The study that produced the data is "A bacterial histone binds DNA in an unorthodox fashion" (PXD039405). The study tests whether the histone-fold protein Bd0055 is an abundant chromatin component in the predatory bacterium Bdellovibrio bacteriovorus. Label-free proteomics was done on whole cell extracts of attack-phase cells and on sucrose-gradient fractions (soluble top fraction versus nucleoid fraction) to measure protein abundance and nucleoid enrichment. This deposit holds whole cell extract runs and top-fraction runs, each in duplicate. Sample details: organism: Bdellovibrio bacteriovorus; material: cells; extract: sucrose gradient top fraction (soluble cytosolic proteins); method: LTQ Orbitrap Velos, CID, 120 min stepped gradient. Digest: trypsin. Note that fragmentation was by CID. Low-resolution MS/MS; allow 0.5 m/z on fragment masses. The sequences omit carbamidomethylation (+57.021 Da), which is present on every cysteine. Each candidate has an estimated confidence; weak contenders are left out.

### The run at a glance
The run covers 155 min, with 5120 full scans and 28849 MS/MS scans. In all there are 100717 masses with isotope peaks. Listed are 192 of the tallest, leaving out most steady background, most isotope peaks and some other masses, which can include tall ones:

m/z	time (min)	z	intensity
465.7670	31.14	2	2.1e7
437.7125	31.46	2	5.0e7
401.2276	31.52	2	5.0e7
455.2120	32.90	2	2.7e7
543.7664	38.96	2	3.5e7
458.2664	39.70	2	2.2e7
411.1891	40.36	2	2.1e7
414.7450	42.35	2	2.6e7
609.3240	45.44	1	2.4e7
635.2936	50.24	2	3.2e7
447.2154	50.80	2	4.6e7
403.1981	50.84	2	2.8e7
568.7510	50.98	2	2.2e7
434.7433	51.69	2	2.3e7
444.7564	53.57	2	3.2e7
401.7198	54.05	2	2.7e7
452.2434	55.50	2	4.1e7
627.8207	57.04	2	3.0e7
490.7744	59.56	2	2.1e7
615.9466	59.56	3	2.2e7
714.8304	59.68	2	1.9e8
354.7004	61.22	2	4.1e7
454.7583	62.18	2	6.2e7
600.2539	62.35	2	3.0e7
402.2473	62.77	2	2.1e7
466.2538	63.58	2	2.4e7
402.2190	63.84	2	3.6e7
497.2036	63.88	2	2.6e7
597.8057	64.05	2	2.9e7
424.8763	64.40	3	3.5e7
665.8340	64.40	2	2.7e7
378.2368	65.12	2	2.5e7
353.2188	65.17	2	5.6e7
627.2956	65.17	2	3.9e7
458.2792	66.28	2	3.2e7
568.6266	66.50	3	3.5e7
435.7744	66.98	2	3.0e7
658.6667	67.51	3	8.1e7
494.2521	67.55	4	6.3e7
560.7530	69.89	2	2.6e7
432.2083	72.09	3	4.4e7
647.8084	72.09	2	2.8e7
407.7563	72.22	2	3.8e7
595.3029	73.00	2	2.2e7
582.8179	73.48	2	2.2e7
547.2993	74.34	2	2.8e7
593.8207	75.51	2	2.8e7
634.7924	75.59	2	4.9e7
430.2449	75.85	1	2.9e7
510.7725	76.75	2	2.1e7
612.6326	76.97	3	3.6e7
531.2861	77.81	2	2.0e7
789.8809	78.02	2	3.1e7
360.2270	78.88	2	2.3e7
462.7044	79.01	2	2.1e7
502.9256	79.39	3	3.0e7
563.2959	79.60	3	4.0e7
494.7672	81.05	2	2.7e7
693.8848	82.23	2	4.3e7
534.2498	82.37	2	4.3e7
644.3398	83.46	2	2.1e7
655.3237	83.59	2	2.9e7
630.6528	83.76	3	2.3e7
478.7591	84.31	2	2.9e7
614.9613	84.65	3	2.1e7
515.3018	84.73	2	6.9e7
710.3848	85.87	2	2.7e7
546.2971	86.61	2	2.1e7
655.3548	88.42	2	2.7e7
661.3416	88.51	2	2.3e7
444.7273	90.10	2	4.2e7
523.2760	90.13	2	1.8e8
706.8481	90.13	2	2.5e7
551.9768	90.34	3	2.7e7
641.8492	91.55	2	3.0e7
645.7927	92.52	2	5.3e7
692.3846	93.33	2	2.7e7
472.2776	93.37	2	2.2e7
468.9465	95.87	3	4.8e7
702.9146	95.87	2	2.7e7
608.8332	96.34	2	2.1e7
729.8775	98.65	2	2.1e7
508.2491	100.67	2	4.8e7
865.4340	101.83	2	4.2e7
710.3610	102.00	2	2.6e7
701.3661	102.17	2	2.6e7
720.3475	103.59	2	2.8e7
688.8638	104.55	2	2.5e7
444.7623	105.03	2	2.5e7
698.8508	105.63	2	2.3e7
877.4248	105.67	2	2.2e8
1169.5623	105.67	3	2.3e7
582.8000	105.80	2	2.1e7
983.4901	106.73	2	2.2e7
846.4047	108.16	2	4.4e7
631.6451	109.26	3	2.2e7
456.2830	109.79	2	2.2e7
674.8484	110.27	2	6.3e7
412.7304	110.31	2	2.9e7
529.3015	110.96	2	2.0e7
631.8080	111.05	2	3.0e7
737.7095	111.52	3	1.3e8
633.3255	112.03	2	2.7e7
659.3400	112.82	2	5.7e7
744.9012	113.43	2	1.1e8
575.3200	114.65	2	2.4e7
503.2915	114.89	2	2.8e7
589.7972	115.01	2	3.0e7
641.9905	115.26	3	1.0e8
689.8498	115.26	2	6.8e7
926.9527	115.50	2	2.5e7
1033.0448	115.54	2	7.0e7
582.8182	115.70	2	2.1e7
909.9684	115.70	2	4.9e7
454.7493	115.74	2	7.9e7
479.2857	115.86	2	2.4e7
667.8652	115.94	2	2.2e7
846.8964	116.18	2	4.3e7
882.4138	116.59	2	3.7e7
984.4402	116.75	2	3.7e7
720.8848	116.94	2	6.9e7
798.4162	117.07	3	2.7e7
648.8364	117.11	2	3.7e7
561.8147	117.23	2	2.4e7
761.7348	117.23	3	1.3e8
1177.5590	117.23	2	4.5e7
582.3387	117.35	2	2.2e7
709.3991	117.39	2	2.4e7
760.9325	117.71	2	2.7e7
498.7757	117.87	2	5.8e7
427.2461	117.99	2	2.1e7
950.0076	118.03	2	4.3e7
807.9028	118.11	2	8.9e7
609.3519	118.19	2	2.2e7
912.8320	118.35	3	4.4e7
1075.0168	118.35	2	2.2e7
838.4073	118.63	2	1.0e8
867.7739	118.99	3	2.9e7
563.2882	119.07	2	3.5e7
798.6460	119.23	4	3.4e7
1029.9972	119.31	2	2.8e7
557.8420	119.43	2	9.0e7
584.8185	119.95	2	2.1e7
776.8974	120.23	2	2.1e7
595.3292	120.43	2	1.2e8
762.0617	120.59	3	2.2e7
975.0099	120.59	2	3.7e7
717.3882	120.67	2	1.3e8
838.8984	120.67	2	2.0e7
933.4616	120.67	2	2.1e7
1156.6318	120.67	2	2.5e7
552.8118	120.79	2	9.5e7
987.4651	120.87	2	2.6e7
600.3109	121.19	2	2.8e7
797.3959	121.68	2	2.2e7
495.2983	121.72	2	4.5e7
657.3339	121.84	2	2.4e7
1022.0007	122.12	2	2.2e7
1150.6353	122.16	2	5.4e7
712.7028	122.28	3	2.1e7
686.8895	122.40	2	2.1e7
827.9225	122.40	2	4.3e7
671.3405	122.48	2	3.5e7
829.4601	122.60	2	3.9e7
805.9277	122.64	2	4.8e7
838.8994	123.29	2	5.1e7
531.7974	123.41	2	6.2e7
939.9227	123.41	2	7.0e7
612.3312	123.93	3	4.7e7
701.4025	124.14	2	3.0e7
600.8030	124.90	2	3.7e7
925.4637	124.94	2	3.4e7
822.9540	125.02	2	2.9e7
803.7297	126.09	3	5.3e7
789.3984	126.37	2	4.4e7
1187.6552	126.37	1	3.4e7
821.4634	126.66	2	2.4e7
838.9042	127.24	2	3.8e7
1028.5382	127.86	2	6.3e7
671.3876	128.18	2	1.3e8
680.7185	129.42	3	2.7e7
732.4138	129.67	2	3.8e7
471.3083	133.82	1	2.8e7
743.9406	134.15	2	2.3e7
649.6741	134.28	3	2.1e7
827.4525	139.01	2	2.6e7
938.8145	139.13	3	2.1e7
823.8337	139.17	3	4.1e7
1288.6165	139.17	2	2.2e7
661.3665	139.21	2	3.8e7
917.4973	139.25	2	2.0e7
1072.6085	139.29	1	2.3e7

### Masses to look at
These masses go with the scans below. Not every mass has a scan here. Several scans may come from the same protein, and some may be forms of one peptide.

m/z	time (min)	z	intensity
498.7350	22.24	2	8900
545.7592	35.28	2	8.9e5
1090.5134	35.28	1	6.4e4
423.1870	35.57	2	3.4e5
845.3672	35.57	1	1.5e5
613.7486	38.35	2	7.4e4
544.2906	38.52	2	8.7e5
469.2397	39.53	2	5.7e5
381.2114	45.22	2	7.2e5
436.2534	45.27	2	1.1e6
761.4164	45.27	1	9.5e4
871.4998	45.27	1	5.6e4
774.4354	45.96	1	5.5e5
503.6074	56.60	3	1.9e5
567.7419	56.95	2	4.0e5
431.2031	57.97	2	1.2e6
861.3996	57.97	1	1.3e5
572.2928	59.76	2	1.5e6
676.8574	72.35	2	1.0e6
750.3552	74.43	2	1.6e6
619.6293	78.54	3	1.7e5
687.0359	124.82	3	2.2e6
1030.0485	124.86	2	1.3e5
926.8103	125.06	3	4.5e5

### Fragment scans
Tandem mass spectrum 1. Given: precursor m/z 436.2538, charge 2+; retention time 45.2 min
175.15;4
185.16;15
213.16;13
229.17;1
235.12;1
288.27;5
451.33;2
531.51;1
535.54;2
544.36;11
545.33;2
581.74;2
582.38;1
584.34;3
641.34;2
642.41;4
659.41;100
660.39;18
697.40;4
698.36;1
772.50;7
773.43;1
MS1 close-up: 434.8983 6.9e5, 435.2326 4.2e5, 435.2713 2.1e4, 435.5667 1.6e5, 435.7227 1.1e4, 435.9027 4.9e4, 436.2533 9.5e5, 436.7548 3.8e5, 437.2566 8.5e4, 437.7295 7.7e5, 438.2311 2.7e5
Putative IDs:
1. VLDQQIR: 99%
Protein: Adventurous gliding motility protein U (agmU, Q6MPL7)
Peak annotations: 175.15 -> y1, 185.16 -> a2, 213.16 -> b2, 288.27 -> y2, 544.36 -> y4, 545.33 -> y4 M+1, 584.34 -> b5, 641.34 -> y5-H2O, 642.41 -> y5-NH3, 659.41 -> y5, 660.39 -> y5 M+1, 697.40 -> b6, 698.36 -> b6 M+1, 772.50 -> y6, 773.43 -> y6 M+1

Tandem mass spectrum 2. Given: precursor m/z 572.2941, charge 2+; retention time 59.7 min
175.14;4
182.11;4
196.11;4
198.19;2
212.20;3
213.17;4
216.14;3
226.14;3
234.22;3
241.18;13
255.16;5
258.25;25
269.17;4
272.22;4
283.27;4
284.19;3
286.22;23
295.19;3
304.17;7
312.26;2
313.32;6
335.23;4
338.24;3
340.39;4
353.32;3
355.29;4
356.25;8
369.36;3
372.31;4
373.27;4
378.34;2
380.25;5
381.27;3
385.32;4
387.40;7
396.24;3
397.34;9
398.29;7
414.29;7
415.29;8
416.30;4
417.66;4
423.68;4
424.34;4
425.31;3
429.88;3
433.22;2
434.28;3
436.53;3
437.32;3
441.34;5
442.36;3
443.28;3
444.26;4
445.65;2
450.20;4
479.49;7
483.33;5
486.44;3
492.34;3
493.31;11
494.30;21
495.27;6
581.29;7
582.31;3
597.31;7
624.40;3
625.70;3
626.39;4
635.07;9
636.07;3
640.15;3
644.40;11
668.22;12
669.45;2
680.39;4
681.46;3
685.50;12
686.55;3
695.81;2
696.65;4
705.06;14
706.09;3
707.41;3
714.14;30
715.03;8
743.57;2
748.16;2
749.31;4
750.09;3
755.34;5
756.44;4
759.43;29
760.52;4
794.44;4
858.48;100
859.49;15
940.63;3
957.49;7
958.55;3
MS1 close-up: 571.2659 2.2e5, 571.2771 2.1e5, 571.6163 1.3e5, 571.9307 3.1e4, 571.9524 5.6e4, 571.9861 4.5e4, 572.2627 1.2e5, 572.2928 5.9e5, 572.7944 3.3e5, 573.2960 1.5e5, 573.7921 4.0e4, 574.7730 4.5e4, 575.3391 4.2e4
Putative IDs:
1. WVVDNAPQSK: 99%
Protein: Adventurous gliding motility protein U (agmU, Q6MPL7)
Peak annotations: 234.22 -> y2, 258.25 -> a2, 286.22 -> b2, 385.32 -> b3, 441.34 -> y4-H2O, 597.31 -> b5-NH3, 626.39 -> y6-H2O, 644.40 -> y6, 685.50 -> b6, 686.55 -> b6 M+1, 759.43 -> y7, 760.52 -> y7 M+1, 858.48 -> y8, 859.49 -> y8 M+1

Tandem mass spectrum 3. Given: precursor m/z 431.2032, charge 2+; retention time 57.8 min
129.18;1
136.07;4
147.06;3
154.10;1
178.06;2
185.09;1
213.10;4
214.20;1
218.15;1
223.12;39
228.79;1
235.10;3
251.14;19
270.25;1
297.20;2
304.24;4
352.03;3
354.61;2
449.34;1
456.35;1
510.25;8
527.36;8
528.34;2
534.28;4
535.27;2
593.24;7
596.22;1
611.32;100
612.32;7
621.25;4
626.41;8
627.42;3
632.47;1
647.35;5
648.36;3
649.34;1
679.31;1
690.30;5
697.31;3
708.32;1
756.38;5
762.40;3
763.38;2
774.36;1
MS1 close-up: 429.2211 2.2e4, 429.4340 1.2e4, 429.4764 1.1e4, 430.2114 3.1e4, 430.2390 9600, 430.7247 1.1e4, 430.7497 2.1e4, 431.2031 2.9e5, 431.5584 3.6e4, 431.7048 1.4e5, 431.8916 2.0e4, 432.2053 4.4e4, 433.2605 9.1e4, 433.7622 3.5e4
Putative IDs:
1. SYTDFTK: 98%
Protein: Adventurous gliding motility protein U (agmU, Q6MPL7)
Peak annotations: 136.07 -> Y immonium, 147.06 -> y1, 223.12 -> a2, 251.14 -> b2, 352.03 -> b3, 510.25 -> y4, 593.24 -> y5-H2O, 611.32 -> y5, 612.32 -> y5 M+1, 697.31 -> b6-H2O, 756.38 -> y6-H2O

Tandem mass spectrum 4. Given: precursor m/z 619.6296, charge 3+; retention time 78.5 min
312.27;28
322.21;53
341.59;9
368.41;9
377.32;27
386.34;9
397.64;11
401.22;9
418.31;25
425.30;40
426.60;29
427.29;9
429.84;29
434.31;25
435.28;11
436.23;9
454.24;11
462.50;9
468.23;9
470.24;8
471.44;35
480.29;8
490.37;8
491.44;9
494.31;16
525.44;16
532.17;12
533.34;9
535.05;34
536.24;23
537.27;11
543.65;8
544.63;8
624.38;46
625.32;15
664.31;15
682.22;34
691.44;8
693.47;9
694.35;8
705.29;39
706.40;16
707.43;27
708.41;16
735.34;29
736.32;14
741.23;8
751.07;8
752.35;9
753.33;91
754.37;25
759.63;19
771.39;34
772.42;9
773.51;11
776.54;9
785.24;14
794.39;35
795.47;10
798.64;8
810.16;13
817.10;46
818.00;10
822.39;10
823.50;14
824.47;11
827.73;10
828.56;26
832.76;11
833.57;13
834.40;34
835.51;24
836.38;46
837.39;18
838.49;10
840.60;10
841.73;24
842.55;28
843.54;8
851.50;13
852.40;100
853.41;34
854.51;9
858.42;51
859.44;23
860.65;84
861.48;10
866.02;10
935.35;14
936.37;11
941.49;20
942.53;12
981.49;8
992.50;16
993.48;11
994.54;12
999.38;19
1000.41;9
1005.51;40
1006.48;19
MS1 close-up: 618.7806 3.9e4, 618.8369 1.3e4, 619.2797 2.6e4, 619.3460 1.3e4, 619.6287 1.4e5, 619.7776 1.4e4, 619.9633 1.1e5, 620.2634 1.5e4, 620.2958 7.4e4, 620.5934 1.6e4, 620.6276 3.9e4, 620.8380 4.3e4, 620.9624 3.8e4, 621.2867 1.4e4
Putative IDs:
1. HSDNVEAVFSM(+15.99)AQIHR: 99%
Protein: Adventurous gliding motility protein U (agmU, Q6MPL7)
Peak annotations: 312.27 -> y2, 425.30 -> y3, 454.24 -> b4, 624.38 -> y5, 625.32 -> y5 M+1, 664.31 -> b6-H2O, 682.22 -> b6, 735.34 -> b7-H2O, 753.33 -> b7, 759.63 -> y13^2, 771.39 -> y6, 772.42 -> y6 M+1, 773.51 -> b14^2, 817.10 -> y14^2, 852.40 -> b8, 853.41 -> b8 M+1, 858.42 -> y7, 859.44 -> y7 M+1, 860.65 -> y15^2, 981.49 -> b9-H2O, 999.38 -> b9, 1000.41 -> b9 M+1, 1005.51 -> y8, 1006.48 -> y8 M+1

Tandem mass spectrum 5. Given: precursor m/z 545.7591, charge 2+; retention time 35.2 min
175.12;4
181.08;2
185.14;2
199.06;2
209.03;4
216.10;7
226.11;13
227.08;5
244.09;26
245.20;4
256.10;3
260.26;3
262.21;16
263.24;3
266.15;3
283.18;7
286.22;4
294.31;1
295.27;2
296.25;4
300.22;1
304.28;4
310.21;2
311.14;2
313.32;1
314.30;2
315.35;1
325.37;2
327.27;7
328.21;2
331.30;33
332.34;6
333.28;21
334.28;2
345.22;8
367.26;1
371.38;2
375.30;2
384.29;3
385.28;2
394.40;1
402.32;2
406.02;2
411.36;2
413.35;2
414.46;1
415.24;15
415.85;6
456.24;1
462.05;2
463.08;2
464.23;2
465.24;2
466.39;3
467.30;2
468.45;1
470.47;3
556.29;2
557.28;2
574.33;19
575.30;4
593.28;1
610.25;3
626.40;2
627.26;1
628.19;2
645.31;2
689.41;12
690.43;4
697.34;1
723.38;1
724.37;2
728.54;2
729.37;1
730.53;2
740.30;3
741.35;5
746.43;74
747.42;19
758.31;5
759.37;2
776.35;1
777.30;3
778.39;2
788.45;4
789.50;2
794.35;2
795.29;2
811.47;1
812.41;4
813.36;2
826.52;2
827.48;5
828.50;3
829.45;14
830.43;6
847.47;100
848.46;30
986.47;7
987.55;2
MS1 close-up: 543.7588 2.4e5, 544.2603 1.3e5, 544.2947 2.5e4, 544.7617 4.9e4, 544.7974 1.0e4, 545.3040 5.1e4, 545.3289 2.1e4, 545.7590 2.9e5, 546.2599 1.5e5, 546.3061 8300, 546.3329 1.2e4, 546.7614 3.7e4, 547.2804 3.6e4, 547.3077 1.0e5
Putative IDs:
1. NETGDQLASR: 99%
Protein: Adventurous gliding motility protein U (agmU, Q6MPL7)
Peak annotations: 175.12 -> y1, 216.10 -> a2, 226.11 -> b2-H2O, 244.09 -> b2, 262.21 -> y2, 327.27 -> b3-H2O, 333.28 -> y3, 345.22 -> b3, 384.29 -> b4-H2O, 415.24 -> y8-H2O^2, 574.33 -> y5, 575.30 -> y5 M+1, 628.19 -> b6-NH3, 645.31 -> b6, 689.41 -> y6, 690.43 -> y6 M+1, 740.30 -> b7-H2O, 741.35 -> b7-NH3, 746.43 -> y7, 747.42 -> y7 M+1, 758.31 -> b7, 759.37 -> b7 M+1, 812.41 -> b8-NH3, 813.36 -> b8-NH3 M+1, 829.45 -> b8, 847.47 -> y8, 848.46 -> y8 M+1

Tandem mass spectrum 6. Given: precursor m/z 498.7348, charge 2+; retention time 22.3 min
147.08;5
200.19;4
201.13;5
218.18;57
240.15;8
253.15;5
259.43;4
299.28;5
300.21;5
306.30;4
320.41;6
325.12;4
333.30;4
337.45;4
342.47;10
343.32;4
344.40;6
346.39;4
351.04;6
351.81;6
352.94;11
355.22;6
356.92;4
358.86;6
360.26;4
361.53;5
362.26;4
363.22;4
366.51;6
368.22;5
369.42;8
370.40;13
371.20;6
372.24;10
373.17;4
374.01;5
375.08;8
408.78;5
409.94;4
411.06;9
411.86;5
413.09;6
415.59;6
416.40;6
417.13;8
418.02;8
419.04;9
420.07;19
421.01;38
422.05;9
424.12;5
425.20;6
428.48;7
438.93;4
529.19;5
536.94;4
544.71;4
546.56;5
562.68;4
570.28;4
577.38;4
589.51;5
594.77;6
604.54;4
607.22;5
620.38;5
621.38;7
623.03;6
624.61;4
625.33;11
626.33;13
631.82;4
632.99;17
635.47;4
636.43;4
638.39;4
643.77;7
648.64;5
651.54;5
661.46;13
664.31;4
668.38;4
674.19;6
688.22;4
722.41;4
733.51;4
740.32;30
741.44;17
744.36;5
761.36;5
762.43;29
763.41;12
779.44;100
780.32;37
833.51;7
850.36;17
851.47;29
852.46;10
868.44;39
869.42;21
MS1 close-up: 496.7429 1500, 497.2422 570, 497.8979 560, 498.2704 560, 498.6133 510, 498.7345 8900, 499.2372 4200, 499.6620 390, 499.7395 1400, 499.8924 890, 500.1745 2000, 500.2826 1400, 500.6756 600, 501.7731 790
Putative IDs:
1. KQDEYDAK: 85%
Protein: Adventurous gliding motility protein U (agmU, Q6MPL7)
Peak annotations: 147.08 -> y1, 200.19 -> y2-H2O, 201.13 -> y2-NH3, 218.18 -> y2, 240.15 -> b2-NH3, 333.30 -> y3, 355.22 -> b3-NH3, 372.24 -> b3, 625.33 -> y5, 664.31 -> b5, 740.32 -> y6, 741.44 -> y6 M+1, 761.36 -> b6-H2O, 762.43 -> b6-NH3, 763.41 -> b6-NH3 M+1, 779.44 -> b6, 780.32 -> b6 M+1, 850.36 -> b7, 851.47 -> y7-NH3, 852.46 -> y7-NH3 M+1, 868.44 -> y7, 869.42 -> y7 M+1

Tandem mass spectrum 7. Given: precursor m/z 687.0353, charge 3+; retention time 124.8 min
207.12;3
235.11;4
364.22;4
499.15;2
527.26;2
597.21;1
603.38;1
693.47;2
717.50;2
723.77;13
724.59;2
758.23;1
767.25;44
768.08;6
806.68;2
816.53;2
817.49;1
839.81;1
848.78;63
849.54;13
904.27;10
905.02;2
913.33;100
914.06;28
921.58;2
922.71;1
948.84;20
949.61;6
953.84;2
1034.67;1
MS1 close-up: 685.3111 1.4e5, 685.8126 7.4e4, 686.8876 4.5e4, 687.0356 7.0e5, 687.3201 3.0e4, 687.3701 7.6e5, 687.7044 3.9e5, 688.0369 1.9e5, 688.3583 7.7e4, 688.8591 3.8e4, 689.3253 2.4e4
Putative IDs:
1. YAEYSANLLLDIYNLRK: 99%
Protein: Adventurous gliding motility protein U (agmU, Q6MPL7)
Peak annotations: 207.12 -> a2, 235.11 -> b2, 364.22 -> b3, 527.26 -> b4, 693.47 -> y5, 723.77 -> y12^2, 767.25 -> y13^2, 848.78 -> y14^2, 904.27 -> y15-H2O^2, 913.33 -> y15^2, 921.58 -> y7, 922.71 -> y7 M+1, 948.84 -> y16^2, 1034.67 -> y8

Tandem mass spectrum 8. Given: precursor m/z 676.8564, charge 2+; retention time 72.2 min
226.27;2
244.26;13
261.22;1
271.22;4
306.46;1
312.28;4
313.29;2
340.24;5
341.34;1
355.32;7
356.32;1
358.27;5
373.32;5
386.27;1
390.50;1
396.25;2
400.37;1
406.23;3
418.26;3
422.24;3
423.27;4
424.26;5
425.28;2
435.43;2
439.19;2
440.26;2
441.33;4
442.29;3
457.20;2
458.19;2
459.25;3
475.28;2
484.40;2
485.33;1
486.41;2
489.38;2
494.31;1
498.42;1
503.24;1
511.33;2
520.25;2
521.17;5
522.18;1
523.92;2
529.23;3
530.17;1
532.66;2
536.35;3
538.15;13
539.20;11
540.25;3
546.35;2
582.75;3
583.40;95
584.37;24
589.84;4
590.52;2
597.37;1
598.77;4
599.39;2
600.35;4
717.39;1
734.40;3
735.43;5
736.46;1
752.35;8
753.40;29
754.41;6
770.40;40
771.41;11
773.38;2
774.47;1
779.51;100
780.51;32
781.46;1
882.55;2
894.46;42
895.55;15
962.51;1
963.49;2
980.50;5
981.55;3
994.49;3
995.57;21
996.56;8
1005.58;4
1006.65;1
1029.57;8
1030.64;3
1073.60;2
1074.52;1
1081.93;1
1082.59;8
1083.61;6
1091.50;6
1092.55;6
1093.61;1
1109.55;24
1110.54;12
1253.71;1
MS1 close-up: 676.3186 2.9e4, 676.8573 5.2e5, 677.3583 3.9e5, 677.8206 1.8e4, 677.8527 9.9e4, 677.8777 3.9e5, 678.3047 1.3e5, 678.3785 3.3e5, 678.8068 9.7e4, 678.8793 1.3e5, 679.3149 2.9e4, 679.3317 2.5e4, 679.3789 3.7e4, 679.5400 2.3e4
Putative IDs:
1. VGNSTDPVPLEPK: 99%
Protein: Adventurous gliding motility protein U (agmU, Q6MPL7)
Peak annotations: 244.26 -> y2, 271.22 -> b3, 340.24 -> b4-H2O, 355.32 -> y3-H2O, 356.32 -> y3-H2O M+1, 358.27 -> b4, 373.32 -> y3, 441.33 -> b5-H2O, 459.25 -> b5, 486.41 -> y4, 583.40 -> y5, 584.37 -> y5 M+1, 752.35 -> b8-H2O, 753.40 -> b8-NH3, 754.41 -> b8-NH3 M+1, 770.40 -> b8, 771.41 -> b8 M+1, 779.51 -> y7, 780.51 -> y7 M+1, 894.46 -> y8, 895.55 -> y8 M+1, 980.50 -> b10, 981.55 -> b10 M+1, 995.57 -> y9, 996.56 -> y9 M+1, 1082.59 -> y10, 1083.61 -> y10 M+1, 1091.50 -> b11-H2O, 1092.55 -> b11-NH3, 1093.61 -> b11-NH3 M+1, 1109.55 -> b11, 1110.54 -> b11 M+1

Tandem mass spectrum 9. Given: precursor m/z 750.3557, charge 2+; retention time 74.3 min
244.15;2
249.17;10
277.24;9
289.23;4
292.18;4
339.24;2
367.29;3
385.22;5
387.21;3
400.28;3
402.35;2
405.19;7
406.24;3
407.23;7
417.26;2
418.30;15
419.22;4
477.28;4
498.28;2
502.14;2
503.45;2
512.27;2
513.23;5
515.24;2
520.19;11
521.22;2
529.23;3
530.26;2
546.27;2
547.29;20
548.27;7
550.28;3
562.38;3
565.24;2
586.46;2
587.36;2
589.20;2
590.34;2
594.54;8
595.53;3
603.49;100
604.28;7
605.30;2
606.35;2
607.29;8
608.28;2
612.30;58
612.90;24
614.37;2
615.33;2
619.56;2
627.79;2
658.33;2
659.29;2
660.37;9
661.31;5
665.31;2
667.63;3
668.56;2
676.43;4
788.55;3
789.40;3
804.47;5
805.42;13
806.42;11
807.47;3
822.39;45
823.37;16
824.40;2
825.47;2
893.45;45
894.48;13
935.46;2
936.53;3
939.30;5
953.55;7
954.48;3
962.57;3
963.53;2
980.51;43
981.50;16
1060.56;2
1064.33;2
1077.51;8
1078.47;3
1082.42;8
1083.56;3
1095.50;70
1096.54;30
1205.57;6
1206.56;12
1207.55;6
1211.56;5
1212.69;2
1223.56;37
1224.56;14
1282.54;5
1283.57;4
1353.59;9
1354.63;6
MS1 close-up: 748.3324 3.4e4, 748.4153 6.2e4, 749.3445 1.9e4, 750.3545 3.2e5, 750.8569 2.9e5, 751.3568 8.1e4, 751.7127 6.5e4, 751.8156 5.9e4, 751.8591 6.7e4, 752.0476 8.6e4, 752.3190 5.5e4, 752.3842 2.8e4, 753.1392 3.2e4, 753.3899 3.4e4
Putative IDs:
1. LYQDSAQFEEAAK: 99%
Protein: Adventurous gliding motility protein U (agmU, Q6MPL7)
Peak annotations: 249.17 -> a2, 277.24 -> b2, 289.23 -> y3, 387.21 -> b3-H2O, 400.28 -> y4-H2O, 405.19 -> b3, 418.30 -> y4, 419.22 -> y4 M+1, 520.19 -> b4, 521.22 -> b4 M+1, 529.23 -> y5-H2O, 547.29 -> y5, 589.20 -> b5-H2O, 603.49 -> y11-H2O^2, 607.29 -> b5, 608.28 -> b5 M+1, 612.30 -> y11^2, 660.37 -> b6-H2O, 676.43 -> y6-H2O, 804.47 -> y7-H2O, 805.42 -> y7-NH3, 806.42 -> b7, 807.47 -> b7 M+1, 822.39 -> y7, 823.37 -> y7 M+1, 893.45 -> y8, 894.48 -> y8 M+1, 935.46 -> b8-H2O, 953.55 -> b8, 954.48 -> b8 M+1, 962.57 -> y9-H2O, 980.51 -> y9, 981.50 -> y9 M+1, 1077.51 -> y10-H2O, 1082.42 -> b9, 1083.56 -> b9 M+1, 1095.50 -> y10, 1096.54 -> y10 M+1, 1205.57 -> y11-H2O, 1206.56 -> y11-NH3, 1207.55 -> y11-NH3 M+1, 1211.56 -> b10, 1212.69 -> b10 M+1, 1223.56 -> y11, 1224.56 -> y11 M+1, 1282.54 -> b11, 1283.57 -> b11 M+1, 1353.59 -> b12, 1354.63 -> b12 M+1

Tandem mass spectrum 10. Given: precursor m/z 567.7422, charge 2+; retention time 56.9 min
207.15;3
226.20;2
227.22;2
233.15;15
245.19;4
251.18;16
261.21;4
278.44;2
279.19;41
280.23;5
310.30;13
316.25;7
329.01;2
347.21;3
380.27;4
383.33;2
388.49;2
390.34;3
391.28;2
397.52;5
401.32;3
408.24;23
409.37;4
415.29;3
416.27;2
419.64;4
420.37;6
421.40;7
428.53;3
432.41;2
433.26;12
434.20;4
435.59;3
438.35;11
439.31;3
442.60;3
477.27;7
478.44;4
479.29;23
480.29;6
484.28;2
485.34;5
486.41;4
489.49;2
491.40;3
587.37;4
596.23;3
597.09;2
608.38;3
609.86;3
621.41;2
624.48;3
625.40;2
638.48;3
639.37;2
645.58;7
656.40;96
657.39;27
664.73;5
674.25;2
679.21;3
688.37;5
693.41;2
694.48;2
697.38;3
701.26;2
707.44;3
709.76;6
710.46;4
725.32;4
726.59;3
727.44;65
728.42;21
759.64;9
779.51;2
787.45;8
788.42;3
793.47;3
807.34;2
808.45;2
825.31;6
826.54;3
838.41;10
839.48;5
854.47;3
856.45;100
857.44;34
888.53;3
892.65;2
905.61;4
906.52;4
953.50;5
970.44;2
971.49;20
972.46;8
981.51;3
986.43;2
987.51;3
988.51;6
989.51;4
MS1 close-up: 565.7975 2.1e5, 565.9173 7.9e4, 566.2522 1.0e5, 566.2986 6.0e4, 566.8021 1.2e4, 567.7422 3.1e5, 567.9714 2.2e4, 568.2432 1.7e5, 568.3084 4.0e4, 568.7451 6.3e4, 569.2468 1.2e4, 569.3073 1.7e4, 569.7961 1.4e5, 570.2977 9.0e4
Putative IDs:
1. YDEASMQYK: 99%
Protein: Adventurous gliding motility protein U (agmU, Q6MPL7)
Peak annotations: 251.18 -> a2, 261.21 -> b2-H2O, 279.19 -> b2, 310.30 -> y2, 380.27 -> a3, 408.24 -> b3, 409.37 -> b3 M+1, 438.35 -> y3, 439.31 -> y3 M+1, 479.29 -> b4, 480.29 -> b4 M+1, 656.40 -> y5, 657.39 -> y5 M+1, 697.38 -> b6, 710.46 -> y6-NH3, 727.44 -> y6, 728.42 -> y6 M+1, 825.31 -> b7, 838.41 -> y7-H2O, 856.45 -> y7, 857.44 -> y7 M+1, 953.50 -> y8-H2O, 970.44 -> b8-H2O, 971.49 -> y8, 972.46 -> y8 M+1, 988.51 -> b8, 989.51 -> b8 M+1

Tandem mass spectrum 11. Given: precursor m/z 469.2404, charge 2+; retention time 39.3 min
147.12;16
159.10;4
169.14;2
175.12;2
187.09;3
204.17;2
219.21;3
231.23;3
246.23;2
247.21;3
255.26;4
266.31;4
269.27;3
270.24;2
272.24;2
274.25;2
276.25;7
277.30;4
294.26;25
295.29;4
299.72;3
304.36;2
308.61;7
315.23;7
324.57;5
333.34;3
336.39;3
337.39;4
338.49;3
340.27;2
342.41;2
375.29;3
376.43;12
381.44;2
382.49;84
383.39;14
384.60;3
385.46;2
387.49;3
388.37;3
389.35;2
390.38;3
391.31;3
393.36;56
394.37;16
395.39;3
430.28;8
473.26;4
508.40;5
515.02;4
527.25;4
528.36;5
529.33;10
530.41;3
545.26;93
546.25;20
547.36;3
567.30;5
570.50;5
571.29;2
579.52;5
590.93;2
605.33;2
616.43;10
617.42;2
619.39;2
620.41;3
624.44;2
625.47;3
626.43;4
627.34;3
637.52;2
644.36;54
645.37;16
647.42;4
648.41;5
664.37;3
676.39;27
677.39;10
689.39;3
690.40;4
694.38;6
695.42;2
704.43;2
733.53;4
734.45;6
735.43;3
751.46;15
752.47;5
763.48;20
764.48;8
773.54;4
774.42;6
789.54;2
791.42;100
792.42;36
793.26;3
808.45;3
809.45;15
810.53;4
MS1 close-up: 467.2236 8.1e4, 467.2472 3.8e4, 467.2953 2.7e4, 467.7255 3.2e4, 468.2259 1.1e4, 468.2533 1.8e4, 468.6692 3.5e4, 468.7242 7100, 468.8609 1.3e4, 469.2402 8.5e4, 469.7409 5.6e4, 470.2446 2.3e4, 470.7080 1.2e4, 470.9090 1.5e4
Putative IDs:
1. DASRDVFK: 99%
Protein: Adventurous gliding motility protein U (agmU, Q6MPL7)
Peak annotations: 147.12 -> y1, 159.10 -> a2, 169.14 -> b2-H2O, 187.09 -> b2, 274.25 -> b3, 276.25 -> y2-H2O, 294.26 -> y2, 375.29 -> y3-H2O, 376.43 -> y6^2, 393.36 -> y3, 394.37 -> y3 M+1, 430.28 -> b4, 508.40 -> y4, 527.25 -> b5-H2O, 545.26 -> b5, 546.25 -> b5 M+1, 644.36 -> b6, 645.37 -> b6 M+1, 647.42 -> y5-NH3, 734.45 -> y6-NH3, 735.43 -> y6-NH3 M+1, 751.46 -> y6, 752.47 -> y6 M+1, 774.42 -> b7-NH3, 791.42 -> b7, 792.42 -> b7 M+1

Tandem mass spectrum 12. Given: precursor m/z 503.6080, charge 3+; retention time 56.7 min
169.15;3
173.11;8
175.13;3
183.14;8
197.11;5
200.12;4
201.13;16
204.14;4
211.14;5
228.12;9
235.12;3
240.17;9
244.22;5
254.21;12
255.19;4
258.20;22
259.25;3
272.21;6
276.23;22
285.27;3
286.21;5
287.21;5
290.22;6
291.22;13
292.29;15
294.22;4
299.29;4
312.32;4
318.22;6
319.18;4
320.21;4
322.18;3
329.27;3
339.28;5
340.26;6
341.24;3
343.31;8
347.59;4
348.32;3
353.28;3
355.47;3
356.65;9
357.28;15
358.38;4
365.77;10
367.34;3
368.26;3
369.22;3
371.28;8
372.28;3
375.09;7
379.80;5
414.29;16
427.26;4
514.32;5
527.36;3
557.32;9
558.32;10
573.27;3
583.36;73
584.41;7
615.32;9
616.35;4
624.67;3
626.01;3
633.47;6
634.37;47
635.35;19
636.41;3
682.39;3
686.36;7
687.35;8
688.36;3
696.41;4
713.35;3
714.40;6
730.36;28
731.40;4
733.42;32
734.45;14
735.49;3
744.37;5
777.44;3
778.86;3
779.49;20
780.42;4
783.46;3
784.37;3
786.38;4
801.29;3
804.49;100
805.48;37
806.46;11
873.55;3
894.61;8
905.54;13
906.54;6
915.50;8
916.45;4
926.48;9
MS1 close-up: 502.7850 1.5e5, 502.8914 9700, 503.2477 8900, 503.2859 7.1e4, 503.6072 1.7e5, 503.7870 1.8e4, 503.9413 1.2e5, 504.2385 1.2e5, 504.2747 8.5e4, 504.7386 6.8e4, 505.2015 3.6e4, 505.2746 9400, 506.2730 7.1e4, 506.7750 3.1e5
Against scan 8, this peptide measures about 156.10 Da heavier. The peaks in common include scan 8's y2, y5, y7 and y8. Moved by the same mass: scan 8's b3 to 427.26 (b4 here), b4 to 514.32 (b5 here), b5 to 615.32 (b6 here), b8 to 926.48 (b9 here).
Putative IDs:
1. RVGNSTDPVPLEPK: 80%
Protein: Adventurous gliding motility protein U (agmU, Q6MPL7), if the peptide is right
Peak annotations: 228.12 -> a2, 244.22 -> y2, 292.29 -> y5^2, 356.65 -> b7-H2O^2, 365.77 -> b7^2, 414.29 -> b8^2, 427.26 -> b4, 514.32 -> b5, 583.36 -> y5, 584.41 -> y5 M+1, 615.32 -> b6, 616.35 -> b6 M+1, 682.39 -> y6, 730.36 -> b7, 731.40 -> b7 M+1, 779.49 -> y7, 780.42 -> y7 M+1, 894.61 -> y8, 926.48 -> b9

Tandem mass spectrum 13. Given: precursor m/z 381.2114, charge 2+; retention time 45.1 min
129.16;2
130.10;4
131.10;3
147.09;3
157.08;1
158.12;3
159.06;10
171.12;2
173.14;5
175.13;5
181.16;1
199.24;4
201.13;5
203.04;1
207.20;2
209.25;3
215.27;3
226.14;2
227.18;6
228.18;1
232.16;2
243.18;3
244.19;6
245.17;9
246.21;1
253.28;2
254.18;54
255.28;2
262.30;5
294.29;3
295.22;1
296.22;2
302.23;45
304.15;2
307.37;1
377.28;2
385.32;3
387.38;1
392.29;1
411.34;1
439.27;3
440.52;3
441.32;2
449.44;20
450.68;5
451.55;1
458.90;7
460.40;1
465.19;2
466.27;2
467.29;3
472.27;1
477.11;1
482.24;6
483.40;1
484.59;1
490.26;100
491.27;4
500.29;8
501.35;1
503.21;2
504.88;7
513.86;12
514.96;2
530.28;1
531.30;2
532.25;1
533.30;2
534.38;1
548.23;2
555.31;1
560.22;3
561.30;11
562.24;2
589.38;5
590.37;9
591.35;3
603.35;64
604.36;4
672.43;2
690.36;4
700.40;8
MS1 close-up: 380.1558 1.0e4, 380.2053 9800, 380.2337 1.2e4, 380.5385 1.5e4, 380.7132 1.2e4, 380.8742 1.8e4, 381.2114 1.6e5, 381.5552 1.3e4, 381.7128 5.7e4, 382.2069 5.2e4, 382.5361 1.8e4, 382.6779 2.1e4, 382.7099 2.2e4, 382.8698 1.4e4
Putative IDs:
1. ASLIDSR: 99%
Protein: Adventurous gliding motility protein U (agmU, Q6MPL7)
Peak annotations: 158.12 -> y1-NH3, 159.06 -> b2, 175.13 -> y1, 245.17 -> y2-NH3, 254.18 -> b3-H2O, 262.30 -> y2, 302.23 -> y5^2, 377.28 -> y3, 385.32 -> b4, 482.24 -> b5-H2O, 483.40 -> b5-H2O M+1, 490.26 -> y4, 491.27 -> y4 M+1, 500.29 -> b5, 501.35 -> b5 M+1, 603.35 -> y5, 604.36 -> y5 M+1, 690.36 -> y6

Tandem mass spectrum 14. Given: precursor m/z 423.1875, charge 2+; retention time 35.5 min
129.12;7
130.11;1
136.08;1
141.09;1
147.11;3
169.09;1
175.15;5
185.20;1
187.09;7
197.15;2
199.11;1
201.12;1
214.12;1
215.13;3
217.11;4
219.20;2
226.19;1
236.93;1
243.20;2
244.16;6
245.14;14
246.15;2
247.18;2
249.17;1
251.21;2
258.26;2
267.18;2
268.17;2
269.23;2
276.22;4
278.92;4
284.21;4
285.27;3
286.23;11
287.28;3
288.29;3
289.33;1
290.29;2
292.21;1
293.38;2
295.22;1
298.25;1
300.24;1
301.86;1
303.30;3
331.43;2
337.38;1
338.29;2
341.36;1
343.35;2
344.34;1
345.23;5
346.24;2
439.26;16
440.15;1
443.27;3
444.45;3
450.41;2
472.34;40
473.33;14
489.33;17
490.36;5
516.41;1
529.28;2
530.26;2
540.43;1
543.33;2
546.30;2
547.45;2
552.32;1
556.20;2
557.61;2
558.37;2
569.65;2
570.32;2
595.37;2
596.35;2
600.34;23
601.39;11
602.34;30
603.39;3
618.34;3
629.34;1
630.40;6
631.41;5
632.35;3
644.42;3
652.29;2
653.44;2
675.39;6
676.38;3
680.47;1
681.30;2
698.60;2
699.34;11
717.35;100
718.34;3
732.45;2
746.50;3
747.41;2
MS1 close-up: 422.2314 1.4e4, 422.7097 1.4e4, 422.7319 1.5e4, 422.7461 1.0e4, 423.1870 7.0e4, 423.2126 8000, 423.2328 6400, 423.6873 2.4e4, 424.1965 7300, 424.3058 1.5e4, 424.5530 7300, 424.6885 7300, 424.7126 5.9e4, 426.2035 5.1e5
Putative IDs:
1. GADYYEK: 95%
Protein: Adventurous gliding motility protein U (agmU, Q6MPL7)
Peak annotations: 147.11 -> y1, 244.16 -> b3, 258.26 -> y2-H2O, 276.22 -> y2, 439.26 -> y3, 440.15 -> y3 M+1, 570.32 -> b5, 602.34 -> y4, 603.39 -> y4 M+1, 681.30 -> b6-H2O, 699.34 -> b6, 717.35 -> y5, 718.34 -> y5 M+1

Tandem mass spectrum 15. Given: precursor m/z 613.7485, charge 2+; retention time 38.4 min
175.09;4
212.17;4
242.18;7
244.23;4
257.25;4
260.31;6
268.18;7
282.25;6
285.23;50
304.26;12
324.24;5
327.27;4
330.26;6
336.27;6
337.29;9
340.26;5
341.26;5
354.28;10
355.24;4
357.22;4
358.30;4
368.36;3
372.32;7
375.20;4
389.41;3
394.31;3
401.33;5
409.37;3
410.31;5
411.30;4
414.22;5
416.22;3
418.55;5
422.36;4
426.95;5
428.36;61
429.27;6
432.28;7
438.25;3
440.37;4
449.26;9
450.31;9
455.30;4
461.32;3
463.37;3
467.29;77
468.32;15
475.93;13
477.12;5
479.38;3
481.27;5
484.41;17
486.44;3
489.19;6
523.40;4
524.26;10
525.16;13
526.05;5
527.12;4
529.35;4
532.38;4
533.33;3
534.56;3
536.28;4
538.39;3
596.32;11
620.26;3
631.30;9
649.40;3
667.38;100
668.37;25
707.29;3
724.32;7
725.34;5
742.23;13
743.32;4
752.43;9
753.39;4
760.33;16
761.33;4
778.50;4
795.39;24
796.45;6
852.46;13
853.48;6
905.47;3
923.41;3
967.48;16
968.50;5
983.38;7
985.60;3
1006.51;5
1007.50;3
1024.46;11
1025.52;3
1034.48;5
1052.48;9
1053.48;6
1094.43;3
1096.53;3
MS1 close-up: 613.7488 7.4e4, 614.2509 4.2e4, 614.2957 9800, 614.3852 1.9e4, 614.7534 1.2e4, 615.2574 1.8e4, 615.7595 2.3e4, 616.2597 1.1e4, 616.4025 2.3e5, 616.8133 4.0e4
Putative IDs:
1. DSGN(+0.98)GQAEYER: 99%
Protein: Adventurous gliding motility protein U (agmU, Q6MPL7)
Peak annotations: 242.18 -> b3-H2O, 304.26 -> y2, 357.22 -> b4-H2O, 375.20 -> b4, 414.22 -> b5-H2O, 432.28 -> b5, 449.26 -> y3-H2O, 450.31 -> y3-NH3, 467.29 -> y3, 468.32 -> y3 M+1, 484.41 -> y8^2, 596.32 -> y4, 631.30 -> b7, 649.40 -> y5-H2O, 667.38 -> y5, 668.37 -> y5 M+1, 742.23 -> b8-H2O, 760.33 -> b8, 761.33 -> b8 M+1, 795.39 -> y6, 796.45 -> y6 M+1, 852.46 -> y7, 853.48 -> y7 M+1, 905.47 -> b9-H2O, 923.41 -> b9, 967.48 -> y8, 968.50 -> y8 M+1, 1006.51 -> y9-H2O, 1024.46 -> y9, 1025.52 -> y9 M+1, 1034.48 -> b10-H2O, 1052.48 -> b10, 1053.48 -> b10 M+1

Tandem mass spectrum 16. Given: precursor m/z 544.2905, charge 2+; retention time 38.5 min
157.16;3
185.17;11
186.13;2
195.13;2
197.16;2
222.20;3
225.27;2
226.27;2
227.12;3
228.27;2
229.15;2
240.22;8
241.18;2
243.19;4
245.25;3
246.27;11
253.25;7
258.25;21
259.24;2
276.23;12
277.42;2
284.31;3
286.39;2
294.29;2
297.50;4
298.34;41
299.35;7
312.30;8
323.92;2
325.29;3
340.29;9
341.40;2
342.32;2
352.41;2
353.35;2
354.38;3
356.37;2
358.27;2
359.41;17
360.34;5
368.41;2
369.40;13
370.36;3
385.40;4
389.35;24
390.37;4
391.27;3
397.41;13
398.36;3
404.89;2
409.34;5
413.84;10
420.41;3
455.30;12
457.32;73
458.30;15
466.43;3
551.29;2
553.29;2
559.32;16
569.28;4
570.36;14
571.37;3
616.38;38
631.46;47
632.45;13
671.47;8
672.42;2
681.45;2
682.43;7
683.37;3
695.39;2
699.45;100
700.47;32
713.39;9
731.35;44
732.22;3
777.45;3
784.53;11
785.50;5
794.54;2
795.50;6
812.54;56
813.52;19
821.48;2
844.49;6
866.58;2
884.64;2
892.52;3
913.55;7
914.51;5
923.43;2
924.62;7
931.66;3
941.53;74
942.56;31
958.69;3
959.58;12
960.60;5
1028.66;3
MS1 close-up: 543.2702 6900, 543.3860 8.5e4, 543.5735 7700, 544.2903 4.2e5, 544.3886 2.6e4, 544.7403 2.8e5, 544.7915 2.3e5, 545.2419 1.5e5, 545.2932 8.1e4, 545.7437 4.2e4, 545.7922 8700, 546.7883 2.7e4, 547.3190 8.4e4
Putative IDs:
1. RGQDLELEK: 99%
Protein: Adventurous gliding motility protein U (agmU, Q6MPL7)
Peak annotations: 197.16 -> b2-NH3, 258.25 -> y2-H2O, 276.23 -> y2, 325.29 -> b3-NH3, 342.32 -> b3, 389.35 -> y3, 390.37 -> y3 M+1, 457.32 -> b4, 458.30 -> b4 M+1, 553.29 -> b5-NH3, 570.36 -> b5, 571.37 -> b5 M+1, 631.46 -> y5, 632.45 -> y5 M+1, 671.47 -> a6, 681.45 -> b6-H2O, 682.43 -> b6-NH3, 683.37 -> b6-NH3 M+1, 699.45 -> b6, 700.47 -> b6 M+1, 784.53 -> a7, 794.54 -> b7-H2O, 795.50 -> b7-NH3, 812.54 -> b7, 813.52 -> b7 M+1, 924.62 -> b8-NH3, 931.66 -> y8, 941.53 -> b8, 942.56 -> b8 M+1

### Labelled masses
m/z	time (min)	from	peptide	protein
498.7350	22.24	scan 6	KQDEYDAK	agmU
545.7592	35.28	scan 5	NETGDQLASR	agmU
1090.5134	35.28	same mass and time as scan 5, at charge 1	NETGDQLASR	agmU
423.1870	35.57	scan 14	GADYYEK	agmU
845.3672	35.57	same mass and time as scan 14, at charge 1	GADYYEK	agmU
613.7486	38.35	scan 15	DSGN(+0.98)GQAEYER	agmU
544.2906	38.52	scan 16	RGQDLELEK	agmU
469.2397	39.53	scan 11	DASRDVFK	agmU
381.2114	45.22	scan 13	ASLIDSR	agmU
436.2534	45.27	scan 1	VLDQQIR	agmU
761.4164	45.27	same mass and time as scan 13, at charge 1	ASLIDSR	agmU
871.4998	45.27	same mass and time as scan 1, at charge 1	VLDQQIR	agmU
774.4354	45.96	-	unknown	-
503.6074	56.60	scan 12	RVGNSTDPVPLEPK (uncertain)	agmU, if the peptide is right
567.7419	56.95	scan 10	YDEASMQYK	agmU
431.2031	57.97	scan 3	SYTDFTK	agmU
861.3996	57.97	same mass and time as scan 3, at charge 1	SYTDFTK	agmU
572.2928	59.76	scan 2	WVVDNAPQSK	agmU
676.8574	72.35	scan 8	VGNSTDPVPLEPK	agmU
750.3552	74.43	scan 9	LYQDSAQFEEAAK	agmU
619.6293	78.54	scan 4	HSDNVEAVFSM(+15.99)AQIHR	agmU
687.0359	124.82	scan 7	YAEYSANLLLDIYNLRK	agmU
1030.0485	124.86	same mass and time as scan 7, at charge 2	YAEYSANLLLDIYNLRK	agmU
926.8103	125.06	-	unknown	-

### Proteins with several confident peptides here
- Scans 1, 2, 3, 4, 5, 6, 7, 8, 9, 10, 11, 13, 14, 15 and 16: 15 peptides of Adventurous gliding motility protein U (agmU, Q6MPL7). These scans cover residues 96-113, 143-157, 221-227, 307-316, 375-382, 510-528, 555-567, 624-640, 678-686, 757-769, 807-813 and 818-833 of its 1066 residues. Scan 12 may belong here too.